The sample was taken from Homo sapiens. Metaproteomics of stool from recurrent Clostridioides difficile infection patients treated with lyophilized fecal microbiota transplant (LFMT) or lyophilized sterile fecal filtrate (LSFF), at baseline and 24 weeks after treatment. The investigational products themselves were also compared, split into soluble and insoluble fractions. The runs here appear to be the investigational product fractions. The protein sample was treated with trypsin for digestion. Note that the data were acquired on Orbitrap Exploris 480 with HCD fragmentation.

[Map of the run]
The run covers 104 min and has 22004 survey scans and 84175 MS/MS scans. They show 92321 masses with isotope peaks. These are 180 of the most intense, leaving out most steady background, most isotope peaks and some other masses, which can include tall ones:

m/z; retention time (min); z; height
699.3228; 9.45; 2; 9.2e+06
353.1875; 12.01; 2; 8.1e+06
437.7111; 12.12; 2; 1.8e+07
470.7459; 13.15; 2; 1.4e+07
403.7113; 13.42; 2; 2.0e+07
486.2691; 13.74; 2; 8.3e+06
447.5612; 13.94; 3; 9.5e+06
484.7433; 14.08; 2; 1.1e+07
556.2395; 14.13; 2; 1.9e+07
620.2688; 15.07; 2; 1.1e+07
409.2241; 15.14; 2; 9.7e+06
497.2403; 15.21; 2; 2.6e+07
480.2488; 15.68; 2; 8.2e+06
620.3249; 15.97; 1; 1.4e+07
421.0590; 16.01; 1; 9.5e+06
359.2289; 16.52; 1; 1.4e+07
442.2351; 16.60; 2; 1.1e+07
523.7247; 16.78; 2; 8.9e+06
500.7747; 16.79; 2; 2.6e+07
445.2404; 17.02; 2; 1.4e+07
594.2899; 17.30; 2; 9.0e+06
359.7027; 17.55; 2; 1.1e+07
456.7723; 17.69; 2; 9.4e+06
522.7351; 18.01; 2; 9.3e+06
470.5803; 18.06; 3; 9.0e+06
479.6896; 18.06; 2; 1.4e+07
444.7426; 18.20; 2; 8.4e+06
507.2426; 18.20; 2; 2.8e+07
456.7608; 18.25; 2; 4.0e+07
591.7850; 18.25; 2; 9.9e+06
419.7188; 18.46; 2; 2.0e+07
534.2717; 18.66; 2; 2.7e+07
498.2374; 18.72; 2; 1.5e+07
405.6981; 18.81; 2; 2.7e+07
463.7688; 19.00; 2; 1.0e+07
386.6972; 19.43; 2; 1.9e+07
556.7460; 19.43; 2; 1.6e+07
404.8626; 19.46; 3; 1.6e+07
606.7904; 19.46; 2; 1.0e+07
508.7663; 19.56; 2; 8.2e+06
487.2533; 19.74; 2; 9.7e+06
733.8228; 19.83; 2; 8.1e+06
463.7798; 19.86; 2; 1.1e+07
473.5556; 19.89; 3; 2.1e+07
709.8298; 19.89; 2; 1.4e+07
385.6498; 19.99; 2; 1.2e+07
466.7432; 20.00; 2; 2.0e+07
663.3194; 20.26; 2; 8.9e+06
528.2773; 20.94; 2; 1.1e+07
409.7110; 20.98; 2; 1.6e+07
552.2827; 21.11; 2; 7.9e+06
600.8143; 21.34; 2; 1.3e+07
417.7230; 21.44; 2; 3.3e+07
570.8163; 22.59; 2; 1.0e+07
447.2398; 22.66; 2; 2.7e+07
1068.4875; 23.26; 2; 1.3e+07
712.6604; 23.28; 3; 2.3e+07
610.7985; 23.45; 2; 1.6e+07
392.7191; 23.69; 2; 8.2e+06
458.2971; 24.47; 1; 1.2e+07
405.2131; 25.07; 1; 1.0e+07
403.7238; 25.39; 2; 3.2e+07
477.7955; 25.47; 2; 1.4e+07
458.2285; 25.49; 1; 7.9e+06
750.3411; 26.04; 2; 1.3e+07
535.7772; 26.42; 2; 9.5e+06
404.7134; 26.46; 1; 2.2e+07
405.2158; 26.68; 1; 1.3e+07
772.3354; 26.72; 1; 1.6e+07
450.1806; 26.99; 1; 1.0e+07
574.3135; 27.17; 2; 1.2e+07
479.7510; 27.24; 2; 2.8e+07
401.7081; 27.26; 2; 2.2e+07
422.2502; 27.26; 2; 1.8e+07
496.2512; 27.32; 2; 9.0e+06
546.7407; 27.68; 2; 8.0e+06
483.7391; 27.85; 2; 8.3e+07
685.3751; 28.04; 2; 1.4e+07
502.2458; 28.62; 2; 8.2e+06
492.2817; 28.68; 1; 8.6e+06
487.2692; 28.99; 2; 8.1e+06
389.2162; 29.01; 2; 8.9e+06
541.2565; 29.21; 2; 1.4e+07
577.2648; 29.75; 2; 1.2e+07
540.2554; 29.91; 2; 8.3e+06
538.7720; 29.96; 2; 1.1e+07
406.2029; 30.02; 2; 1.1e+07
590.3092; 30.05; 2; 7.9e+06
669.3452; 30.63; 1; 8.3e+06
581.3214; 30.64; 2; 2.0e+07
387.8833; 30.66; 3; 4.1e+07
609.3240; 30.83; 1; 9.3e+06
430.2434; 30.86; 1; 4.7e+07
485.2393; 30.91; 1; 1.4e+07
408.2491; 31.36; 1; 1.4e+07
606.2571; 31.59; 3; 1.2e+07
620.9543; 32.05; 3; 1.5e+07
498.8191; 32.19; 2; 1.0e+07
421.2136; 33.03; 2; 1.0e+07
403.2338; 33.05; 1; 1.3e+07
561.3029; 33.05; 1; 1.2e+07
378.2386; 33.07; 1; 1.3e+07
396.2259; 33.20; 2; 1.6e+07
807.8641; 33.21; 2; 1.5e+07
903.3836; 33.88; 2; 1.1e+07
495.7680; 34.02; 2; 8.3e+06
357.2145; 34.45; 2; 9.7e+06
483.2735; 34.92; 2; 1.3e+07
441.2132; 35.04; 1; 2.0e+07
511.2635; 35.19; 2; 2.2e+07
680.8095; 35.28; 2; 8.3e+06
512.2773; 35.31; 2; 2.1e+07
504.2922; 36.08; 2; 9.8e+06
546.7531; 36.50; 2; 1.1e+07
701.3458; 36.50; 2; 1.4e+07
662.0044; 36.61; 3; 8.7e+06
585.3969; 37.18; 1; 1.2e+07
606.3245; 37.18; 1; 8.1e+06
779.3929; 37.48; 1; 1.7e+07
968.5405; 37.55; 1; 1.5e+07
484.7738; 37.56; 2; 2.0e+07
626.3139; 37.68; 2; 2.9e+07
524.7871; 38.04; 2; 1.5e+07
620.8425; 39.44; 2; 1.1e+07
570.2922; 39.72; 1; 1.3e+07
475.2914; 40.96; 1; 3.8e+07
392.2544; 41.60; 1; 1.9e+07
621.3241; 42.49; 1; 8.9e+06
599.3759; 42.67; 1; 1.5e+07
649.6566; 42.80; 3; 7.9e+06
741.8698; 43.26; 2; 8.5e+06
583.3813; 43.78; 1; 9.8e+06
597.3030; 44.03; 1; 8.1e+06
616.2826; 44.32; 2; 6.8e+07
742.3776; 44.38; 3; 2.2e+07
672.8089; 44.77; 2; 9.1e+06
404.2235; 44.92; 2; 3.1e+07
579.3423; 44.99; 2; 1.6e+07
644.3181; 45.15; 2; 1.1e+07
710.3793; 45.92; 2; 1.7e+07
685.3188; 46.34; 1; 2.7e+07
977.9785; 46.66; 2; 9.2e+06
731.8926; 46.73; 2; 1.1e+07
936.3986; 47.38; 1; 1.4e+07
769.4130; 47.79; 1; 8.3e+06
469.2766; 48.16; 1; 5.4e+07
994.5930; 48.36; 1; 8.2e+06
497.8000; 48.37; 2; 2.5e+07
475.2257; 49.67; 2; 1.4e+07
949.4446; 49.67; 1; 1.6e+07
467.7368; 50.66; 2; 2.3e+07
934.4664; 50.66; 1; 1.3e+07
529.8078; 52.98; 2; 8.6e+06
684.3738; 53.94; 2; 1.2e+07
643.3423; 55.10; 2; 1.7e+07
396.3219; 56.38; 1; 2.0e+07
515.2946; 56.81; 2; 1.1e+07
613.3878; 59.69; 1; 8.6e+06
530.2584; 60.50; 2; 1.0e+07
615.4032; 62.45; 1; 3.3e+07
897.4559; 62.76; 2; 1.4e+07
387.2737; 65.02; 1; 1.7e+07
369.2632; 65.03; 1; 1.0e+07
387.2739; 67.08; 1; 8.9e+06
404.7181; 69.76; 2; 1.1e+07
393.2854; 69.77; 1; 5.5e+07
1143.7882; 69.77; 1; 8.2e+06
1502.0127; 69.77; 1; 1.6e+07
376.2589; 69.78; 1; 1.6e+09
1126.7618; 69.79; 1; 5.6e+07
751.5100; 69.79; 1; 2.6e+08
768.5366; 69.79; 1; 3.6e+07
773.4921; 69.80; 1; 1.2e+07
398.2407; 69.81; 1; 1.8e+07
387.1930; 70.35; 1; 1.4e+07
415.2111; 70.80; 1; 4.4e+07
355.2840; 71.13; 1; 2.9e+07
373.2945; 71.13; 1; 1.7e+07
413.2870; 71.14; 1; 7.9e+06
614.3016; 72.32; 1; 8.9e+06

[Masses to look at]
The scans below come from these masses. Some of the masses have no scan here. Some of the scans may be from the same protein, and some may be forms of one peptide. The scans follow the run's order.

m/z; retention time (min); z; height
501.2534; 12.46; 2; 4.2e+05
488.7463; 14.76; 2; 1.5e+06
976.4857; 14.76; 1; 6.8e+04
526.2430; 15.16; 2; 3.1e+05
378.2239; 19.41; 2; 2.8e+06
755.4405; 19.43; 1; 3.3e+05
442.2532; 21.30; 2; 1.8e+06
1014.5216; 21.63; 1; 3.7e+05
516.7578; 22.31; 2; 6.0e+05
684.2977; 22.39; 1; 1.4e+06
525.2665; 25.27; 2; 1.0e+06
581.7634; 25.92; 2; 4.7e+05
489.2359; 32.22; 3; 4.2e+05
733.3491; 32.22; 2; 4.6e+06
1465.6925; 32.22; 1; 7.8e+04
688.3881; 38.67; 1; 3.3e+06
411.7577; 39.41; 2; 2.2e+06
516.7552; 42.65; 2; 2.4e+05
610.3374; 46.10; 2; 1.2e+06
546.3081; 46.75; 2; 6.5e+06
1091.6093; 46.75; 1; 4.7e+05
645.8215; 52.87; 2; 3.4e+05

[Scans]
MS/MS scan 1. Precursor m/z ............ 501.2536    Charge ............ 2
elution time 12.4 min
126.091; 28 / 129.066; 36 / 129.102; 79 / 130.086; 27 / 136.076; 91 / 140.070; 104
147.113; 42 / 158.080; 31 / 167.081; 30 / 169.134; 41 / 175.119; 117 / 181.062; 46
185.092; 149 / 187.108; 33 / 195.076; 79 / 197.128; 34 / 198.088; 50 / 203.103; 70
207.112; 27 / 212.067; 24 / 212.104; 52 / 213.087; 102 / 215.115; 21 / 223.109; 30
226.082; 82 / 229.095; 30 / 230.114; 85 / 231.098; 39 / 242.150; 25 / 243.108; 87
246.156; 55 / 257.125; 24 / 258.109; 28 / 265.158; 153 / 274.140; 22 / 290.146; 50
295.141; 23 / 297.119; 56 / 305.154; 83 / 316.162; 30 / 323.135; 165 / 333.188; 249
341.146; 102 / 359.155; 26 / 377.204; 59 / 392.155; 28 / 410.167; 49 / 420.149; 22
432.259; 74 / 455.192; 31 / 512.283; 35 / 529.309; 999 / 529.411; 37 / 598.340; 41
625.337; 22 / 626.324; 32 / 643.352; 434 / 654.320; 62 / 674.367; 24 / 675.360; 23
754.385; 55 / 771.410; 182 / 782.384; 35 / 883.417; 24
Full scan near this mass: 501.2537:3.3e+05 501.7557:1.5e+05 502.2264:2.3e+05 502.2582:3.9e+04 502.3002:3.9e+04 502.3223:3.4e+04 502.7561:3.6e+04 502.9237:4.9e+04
Peak assignments:
internal PV-CO	169.134
y1	175.119
internal VS	187.108
internal PV	197.128
a2	203.103
internal NP	212.104
b2-H2O	213.087
internal QN-CO	215.115
internal TQ	230.114
b2	231.098
internal QN	243.108
y2	246.156
y5++	265.158
y3-NH3	316.162
y3	333.188
b3-H2O	341.146
b3	359.155
y7-H2O++	377.204
y4	432.259
b4-H2O	455.192
y5-NH3	512.283
y5	529.309
y6-H2O	625.337
y6-NH3	626.324
y6	643.352
y7-NH3	754.385
y7	771.410
Top candidate: ETQNPVSAR
Conf.: secure

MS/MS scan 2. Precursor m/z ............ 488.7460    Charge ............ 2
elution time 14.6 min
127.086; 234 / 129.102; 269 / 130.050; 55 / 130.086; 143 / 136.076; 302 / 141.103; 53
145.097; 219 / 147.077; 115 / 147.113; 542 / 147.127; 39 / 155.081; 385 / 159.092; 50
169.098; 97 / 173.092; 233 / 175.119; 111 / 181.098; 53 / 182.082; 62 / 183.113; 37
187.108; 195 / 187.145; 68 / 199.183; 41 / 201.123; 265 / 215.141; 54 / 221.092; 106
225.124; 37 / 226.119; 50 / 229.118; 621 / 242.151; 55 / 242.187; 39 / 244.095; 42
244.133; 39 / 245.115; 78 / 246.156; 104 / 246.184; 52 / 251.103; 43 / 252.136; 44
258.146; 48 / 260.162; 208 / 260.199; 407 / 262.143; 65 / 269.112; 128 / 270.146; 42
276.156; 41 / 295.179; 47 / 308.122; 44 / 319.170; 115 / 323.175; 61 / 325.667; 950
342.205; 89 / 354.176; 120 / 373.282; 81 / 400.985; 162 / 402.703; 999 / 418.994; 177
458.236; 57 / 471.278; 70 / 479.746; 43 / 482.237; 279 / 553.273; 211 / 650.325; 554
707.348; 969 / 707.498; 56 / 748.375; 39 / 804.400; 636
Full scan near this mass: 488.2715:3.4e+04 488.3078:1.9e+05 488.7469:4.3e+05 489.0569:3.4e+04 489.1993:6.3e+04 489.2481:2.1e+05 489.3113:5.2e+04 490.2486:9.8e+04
Peak assignments:
imm(Y)	136.076
internal PA-CO	141.103
a2	145.097
b2-H2O	155.081
internal PA	169.098
b2	173.092
y1	175.119
internal GPA	226.119
a3	242.151
internal YS	251.103
b3-H2O	252.136
b3	270.146
internal YSG	308.122
y3	319.170
y6++	325.667
y7++	354.176
y8++	402.703
y4	482.237
y5	553.273
y6	650.325
y7	707.348
y8	804.400
Top candidate: ATPGPAYSGR
Conf.: secure

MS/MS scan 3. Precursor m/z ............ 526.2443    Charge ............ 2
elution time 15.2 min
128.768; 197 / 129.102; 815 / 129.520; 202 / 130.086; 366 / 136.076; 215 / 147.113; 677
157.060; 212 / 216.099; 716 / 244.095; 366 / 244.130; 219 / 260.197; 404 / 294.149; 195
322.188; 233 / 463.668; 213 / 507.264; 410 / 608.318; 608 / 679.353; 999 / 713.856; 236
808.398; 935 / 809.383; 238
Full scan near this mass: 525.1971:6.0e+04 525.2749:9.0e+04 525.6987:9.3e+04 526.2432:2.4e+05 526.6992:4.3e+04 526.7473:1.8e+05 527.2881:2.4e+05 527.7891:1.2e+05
Peak assignments:
a2	216.099
b2	244.095
y2	322.188
y4	507.264
y5	608.318
y6	679.353
y7	808.398
Top candidate: NEEATGQFR
Conf.: secure

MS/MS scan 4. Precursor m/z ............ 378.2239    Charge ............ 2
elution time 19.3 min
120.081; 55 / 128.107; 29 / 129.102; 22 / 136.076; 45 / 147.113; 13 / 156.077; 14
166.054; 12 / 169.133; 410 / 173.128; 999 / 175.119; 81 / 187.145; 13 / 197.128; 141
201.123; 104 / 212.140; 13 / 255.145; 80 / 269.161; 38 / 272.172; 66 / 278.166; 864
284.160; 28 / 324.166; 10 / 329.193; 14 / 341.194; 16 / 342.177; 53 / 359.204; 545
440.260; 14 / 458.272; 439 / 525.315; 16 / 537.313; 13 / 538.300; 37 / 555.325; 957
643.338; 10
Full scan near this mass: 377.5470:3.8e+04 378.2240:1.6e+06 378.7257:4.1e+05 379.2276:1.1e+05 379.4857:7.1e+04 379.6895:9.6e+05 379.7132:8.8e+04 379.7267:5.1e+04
Peak assignments:
internal PV-CO	169.133
a2	173.128
y1	175.119
internal PV	197.128
b2	201.123
y2-NH3	255.145
y5-H2O++	269.161
y2	272.172
y5++	278.166
internal PVS	284.160
y3-H2O	341.194
y3-NH3	342.177
y3	359.204
y4-H2O	440.260
y4	458.272
y5-H2O	537.313
y5-NH3	538.300
y5	555.325
Top candidate: SLPVSPR
Conf.: secure

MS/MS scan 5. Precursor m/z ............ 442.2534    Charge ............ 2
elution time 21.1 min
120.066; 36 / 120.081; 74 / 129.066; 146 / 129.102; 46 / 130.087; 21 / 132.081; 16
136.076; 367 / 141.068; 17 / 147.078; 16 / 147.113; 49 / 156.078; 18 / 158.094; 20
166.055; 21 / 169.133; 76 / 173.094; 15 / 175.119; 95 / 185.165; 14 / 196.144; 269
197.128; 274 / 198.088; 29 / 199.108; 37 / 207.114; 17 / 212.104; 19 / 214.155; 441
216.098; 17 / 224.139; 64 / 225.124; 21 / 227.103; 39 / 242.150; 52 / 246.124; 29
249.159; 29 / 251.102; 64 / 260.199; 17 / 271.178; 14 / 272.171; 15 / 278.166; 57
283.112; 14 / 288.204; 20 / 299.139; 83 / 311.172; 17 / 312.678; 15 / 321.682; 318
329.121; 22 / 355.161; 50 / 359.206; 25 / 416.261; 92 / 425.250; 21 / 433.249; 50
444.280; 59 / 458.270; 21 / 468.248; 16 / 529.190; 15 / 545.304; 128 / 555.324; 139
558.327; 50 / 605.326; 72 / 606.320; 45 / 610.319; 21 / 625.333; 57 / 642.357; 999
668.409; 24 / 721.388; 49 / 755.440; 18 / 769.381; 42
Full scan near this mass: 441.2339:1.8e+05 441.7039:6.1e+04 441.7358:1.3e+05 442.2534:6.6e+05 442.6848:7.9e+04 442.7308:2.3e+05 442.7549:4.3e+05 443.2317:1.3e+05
Relative to scan 4, the neutral mass is about 128.06 Da heavier. Shared peaks include scan 4's y1, y2, y3, y4, y5 and y5++.
Peak assignments:
y1-NH3	158.094
y1	175.119
b2-H2O	198.088
b2	216.098
y2	272.171
y5++	278.166
b3-H2O	311.172
y3	359.206
p-H2O++	433.249
y4	458.270
y5	555.324
y6	668.409
y7	755.440
Top candidate: QSLPVSPR
Conf.: probable

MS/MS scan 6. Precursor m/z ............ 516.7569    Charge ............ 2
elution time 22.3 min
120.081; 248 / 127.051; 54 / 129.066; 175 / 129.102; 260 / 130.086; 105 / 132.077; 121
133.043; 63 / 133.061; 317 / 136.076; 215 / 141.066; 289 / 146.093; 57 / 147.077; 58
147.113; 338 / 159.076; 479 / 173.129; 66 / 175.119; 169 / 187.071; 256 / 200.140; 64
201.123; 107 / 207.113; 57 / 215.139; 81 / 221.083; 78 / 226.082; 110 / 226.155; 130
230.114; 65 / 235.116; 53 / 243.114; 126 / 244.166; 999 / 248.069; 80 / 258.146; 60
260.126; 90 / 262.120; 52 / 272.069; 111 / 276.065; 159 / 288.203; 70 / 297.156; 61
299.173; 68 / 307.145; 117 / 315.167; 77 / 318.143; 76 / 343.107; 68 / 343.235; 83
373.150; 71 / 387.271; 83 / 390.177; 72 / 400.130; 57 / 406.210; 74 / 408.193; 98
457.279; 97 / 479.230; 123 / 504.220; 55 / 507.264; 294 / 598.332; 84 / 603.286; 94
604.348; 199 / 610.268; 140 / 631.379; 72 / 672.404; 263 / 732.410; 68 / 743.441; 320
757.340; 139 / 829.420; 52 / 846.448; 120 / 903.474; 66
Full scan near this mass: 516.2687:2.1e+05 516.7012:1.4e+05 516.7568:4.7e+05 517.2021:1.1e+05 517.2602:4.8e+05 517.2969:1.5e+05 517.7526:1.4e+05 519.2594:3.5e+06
Peak assignments:
imm(F)	120.081
y1-H2O	129.102
y1-NH3	130.086
y1	147.113
a2	159.076
b2	187.071
y2-H2O	226.155
y2	244.166
y3	343.235
internal NQF	390.177
y4	457.279
internal NQFN	504.220
y5	604.348
y6	732.410
y7-NH3	829.420
y7	846.448
Top candidate: GENQFNVPK
Conf.: secure

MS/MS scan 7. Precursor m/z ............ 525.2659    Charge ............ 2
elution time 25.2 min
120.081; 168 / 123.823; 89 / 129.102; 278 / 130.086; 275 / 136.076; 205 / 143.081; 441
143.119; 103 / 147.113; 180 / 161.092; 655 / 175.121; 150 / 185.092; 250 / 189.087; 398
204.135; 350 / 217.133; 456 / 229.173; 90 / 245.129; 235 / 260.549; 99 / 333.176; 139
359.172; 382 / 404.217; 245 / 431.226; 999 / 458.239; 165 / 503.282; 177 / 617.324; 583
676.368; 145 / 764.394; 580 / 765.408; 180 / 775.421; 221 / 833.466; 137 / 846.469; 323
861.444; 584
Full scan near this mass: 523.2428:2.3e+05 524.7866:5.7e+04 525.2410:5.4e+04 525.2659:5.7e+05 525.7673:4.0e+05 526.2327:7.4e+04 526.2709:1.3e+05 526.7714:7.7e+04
Peak assignments:
imm(F)	120.081
y1-H2O	129.102
y1-NH3	130.086
y1	147.113
a2	161.092
b2	189.087
y2	204.135
internal PF-CO	217.133
internal PF	245.129
y3	333.176
internal PFN	359.172
y4	404.217
y8++	431.226
internal PFNV	458.239
y5	503.282
y6	617.324
y7	764.394
y8	861.444
Top candidate: STPFNVAEGK
Conf.: secure

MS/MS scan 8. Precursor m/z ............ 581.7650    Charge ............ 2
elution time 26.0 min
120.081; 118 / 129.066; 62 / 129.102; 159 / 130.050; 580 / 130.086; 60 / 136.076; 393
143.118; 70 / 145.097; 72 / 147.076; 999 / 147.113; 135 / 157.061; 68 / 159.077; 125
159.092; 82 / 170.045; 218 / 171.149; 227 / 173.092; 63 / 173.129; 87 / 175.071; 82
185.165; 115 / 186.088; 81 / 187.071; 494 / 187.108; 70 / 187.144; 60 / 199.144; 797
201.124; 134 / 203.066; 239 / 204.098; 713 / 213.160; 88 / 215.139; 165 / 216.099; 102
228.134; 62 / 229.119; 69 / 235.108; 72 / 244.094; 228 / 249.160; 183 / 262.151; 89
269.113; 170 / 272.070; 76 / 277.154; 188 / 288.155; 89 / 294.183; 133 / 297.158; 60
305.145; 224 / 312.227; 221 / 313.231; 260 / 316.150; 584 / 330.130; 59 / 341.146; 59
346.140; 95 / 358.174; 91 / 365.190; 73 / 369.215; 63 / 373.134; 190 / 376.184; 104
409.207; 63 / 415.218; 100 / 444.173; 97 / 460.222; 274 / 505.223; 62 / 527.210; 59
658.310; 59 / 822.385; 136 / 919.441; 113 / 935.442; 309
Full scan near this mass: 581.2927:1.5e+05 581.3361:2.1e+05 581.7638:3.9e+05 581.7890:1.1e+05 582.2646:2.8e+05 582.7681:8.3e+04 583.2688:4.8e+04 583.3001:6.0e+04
Peak assignments:
y1-H2O	129.066
y1-NH3	130.050
y1	147.076
a2	175.071
y2-H2O	186.088
y2-NH3	187.071
b2	203.066
y2	204.098
a3	288.155
y3	305.145
b3	316.150
internal EEA	330.130
y4-H2O	358.174
internal NEE	373.134
y4	376.184
b4	415.218
internal NEEA	444.173
y5	505.223
b6	658.310
Top candidate: SDLVNEEATGQ
Conf.: secure

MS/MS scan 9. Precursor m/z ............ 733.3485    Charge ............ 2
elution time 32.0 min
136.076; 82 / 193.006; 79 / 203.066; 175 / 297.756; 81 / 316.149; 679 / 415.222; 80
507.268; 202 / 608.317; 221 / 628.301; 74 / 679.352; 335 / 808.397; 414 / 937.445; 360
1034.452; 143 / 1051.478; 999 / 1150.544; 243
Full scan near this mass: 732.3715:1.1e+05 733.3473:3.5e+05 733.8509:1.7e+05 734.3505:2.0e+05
Relative to scan 8, the neutral mass is about 303.17 Da heavier. Recurring here: scan 8's b2, b3 and b4. Shifted by that mass: that scan's y2 to 507.268 (y4 here), y3 to 608.317 (y5 here), y4 to 679.352 (y6 here), y5 to 808.397 (y7 here).
Peak assignments:
b2	203.066
b3	316.149
b4	415.222
y4	507.268
y5	608.317
y6	679.352
y7	808.397
y8	937.445
y9-NH3	1034.452
y9	1051.478
y10	1150.544
Top candidate: SDLVNEEATGQFR
Conf.: secure

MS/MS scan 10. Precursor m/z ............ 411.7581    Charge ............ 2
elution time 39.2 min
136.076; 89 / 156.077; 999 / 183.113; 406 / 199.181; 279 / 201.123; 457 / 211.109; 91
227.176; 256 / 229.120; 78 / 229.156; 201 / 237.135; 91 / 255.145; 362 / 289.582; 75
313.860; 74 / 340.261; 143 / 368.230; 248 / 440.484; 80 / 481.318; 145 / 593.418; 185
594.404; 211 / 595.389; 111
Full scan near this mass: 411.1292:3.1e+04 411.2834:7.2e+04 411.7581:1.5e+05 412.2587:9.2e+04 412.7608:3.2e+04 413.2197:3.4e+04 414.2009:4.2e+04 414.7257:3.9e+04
Peak assignments:
y1	156.077
internal LL-CO	199.181
a2	201.123
b2-H2O	211.109
internal LL	227.176
b2	229.120
y2-H2O	237.135
y2	255.145
internal LLL	340.261
y3	368.230
y4	481.318
y5	594.404
Top candidate: EVLLLVH
Conf.: secure

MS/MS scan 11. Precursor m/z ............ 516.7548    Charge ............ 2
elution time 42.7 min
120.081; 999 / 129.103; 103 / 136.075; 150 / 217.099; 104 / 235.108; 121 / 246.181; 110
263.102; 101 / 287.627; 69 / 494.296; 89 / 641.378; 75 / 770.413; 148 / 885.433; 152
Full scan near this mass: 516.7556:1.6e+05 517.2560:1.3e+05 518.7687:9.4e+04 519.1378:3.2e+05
Peak assignments:
imm(F)	120.081
y1-H2O	129.103
a2	235.108
y2	246.181
b2	263.102
y4	494.296
y6	770.413
y7	885.433
Top candidate: FDEFTFVK
Conf.: secure

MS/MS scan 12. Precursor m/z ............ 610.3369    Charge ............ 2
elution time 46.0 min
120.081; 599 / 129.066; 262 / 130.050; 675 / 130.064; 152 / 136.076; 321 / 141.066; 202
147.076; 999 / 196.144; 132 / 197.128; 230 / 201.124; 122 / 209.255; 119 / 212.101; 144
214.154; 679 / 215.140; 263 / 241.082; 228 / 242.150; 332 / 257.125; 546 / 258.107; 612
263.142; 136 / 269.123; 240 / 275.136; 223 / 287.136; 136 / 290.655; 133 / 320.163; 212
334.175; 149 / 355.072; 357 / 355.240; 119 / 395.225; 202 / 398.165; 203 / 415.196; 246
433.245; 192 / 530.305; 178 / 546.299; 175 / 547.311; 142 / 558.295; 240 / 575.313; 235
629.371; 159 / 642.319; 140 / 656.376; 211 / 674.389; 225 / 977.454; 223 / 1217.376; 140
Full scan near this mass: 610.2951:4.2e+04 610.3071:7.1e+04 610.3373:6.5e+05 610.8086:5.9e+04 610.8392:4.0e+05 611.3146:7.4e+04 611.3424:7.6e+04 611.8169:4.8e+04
Peak assignments:
y1-H2O	129.066
y1-NH3	130.050
imm(Y)	136.076
y1	147.076
a2	214.154
b2	242.150
y2-H2O	257.125
y2-NH3	258.107
internal GTQ-H2O	269.123
y2	275.136
internal GTQ	287.136
internal GYV	320.163
internal IGY	334.175
b3	355.240
b4-NH3	395.225
y4-H2O	415.196
internal IGYV	433.245
b5-NH3	558.295
b5	575.313
b6-H2O	656.376
b6	674.389
Top candidate: QIIGYVIGTQQ
Conf.: secure

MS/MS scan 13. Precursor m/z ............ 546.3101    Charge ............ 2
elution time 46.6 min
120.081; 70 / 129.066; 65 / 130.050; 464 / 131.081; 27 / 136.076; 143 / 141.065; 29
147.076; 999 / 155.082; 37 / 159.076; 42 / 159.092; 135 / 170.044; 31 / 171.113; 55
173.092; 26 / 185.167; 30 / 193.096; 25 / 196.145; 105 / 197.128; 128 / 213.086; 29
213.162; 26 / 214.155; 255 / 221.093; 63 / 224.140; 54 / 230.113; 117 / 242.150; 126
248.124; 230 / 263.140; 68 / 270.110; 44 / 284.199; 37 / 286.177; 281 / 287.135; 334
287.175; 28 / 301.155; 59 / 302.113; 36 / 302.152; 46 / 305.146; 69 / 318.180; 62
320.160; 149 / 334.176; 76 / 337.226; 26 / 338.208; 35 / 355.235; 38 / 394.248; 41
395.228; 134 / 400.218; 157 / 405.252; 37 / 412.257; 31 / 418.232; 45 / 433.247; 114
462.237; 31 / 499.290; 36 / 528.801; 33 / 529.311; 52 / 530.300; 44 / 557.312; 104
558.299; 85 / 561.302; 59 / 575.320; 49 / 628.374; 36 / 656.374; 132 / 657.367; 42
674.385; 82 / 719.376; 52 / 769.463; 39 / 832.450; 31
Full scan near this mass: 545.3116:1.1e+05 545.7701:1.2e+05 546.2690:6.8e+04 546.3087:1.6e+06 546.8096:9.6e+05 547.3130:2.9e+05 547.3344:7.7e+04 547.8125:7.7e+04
Relative to scan 12, this peptide measures about 128.05 Da lighter. Shared peaks include that scan's b2, b3, b5, b6 and y1.
Peak assignments:
y1-H2O	129.066
y1-NH3	130.050
internal GT-CO	131.081
imm(Y)	136.076
internal GT-H2O	141.065
y1	147.076
internal GT	159.076
internal IG	171.113
internal VI-CO	185.167
internal GY-CO	193.096
internal VI	213.162
a2	214.155
internal GY	221.093
b2-H2O	224.140
y2-H2O	230.113
b2	242.150
y2	248.124
internal YV	263.140
internal IIG	284.199
y3-H2O	287.135
y3	305.146
internal GYV	320.160
internal IGY	334.176
b3-H2O	337.226
b3-NH3	338.208
b3	355.235
b4-H2O	394.248
b4-NH3	395.228
y4-H2O	400.218
b4	412.257
y4	418.232
internal IGYV	433.247
y5-H2O	499.290
b5-H2O	557.312
b5-NH3	558.299
b5	575.320
b6-H2O	656.374
b6-NH3	657.367
b6	674.385
y7-H2O	719.376
b7-H2O	769.463
y8-H2O	832.450
Top candidate: QIIGYVIGTQ
Conf.: secure

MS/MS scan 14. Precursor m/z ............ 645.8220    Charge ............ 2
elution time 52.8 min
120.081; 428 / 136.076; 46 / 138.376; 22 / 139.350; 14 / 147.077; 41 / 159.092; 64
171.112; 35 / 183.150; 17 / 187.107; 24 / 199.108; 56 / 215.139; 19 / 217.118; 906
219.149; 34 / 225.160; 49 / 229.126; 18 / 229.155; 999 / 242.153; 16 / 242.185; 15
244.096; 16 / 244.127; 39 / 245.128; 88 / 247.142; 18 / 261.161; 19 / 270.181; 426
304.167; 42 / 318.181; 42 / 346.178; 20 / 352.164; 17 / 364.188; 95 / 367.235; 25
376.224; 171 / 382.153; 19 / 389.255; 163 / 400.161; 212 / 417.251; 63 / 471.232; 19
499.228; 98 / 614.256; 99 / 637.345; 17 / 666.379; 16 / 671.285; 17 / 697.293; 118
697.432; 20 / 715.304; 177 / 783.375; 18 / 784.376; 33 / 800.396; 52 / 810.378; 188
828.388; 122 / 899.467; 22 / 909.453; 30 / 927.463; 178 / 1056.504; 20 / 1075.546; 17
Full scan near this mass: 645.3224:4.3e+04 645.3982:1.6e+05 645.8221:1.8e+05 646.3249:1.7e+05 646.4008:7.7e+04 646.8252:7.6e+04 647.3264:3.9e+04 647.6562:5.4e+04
Peak assignments:
imm(F)	120.081
y2-H2O	199.108
internal TI	215.139
y2	217.118
internal VF-CO	219.149
internal FP	245.128
internal VF	247.142
y3-H2O	346.178
internal HVD	352.164
y3	364.188
b3-H2O	382.153
b3	400.161
a4	471.232
b4	499.228
b5	614.256
b6-H2O	697.293
b6	715.304
a7	800.396
b7-H2O	810.378
b7	828.388
a8	899.467
b8-H2O	909.453
b8	927.463
b9-H2O	1056.504
Top candidate: DFHVDTIVFPT
Conf.: secure

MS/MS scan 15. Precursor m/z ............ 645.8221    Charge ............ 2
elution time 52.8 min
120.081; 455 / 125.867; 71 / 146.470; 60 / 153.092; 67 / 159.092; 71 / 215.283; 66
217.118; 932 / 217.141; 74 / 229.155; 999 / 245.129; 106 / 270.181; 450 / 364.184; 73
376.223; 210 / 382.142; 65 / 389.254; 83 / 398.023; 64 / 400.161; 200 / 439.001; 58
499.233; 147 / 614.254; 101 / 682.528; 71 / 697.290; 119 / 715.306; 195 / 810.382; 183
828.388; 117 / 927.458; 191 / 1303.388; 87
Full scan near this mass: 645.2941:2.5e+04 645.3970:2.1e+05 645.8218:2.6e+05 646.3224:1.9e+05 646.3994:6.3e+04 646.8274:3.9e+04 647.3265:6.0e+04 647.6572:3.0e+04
Same precursor as scan 14 and at about the same time. The peaks in common include scan 14's b3, b4, b5, b6, b7, b8, y2 and y3.
Peak assignments:
imm(F)	120.081
y2	217.118
internal FP	245.129
y3	364.184
b3	400.161
b4	499.233
b5	614.254
b6-H2O	697.290
b6	715.306
b7-H2O	810.382
b7	828.388
b8	927.458
Top candidate: DFHVDTIVFPT
Conf.: secure

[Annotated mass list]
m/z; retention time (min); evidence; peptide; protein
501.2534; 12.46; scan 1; ETQNPVSAR; CEACAM5
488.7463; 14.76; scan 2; ATPGPAYSGR; CEACAM5 (or a close relative)
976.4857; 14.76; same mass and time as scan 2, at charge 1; ATPGPAYSGR; CEACAM5 (or a close relative)
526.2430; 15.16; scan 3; NEEATGQFR; CEACAM5
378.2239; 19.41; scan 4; SLPVSPR; CEACAM5 (or a close relative)
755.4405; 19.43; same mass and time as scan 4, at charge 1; SLPVSPR; CEACAM5 (or a close relative)
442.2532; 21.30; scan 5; QSLPVSPR; CEACAM5 (or a close relative)
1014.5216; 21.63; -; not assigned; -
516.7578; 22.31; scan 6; GENQFNVPK; VNN1
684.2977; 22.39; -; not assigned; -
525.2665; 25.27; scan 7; STPFNVAEGK; CEACAM5 (or a close relative)
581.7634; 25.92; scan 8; SDLVNEEATGQ; CEACAM5 (or a close relative)
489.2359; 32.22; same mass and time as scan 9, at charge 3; SDLVNEEATGQFR; CEACAM5
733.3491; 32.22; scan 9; SDLVNEEATGQFR; CEACAM5
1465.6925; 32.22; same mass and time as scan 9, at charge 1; SDLVNEEATGQFR; CEACAM5
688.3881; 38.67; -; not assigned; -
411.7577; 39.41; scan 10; EVLLLVH; CEACAM5 (or a close relative)
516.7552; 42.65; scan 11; FDEFTFVK; VNN1
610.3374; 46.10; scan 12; QIIGYVIGTQQ; CEACAM5
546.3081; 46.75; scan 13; QIIGYVIGTQ; CEACAM5
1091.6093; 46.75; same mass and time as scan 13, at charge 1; QIIGYVIGTQ; CEACAM5
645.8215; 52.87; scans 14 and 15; DFHVDTIVFPT; VNN1

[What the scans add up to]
- Scans 1, 2, 3, 4, 5, 7, 8, 9, 10, 12 and 13: 11 peptides of Cell adhesion molecule CEACAM5 (CEACAM5, P06731). These scans cover residues 40-56, 78-98, 127-139, 183-190 and 216-224 of its 702 residues. 6 of the peptides could also come from a close relative.
- Scans 6, 11, 14 and 15: 3 peptides of Pantetheinase (VNN1, O95497). These scans cover residues 184-192, 226-236 and 339-346 of its 513 residues.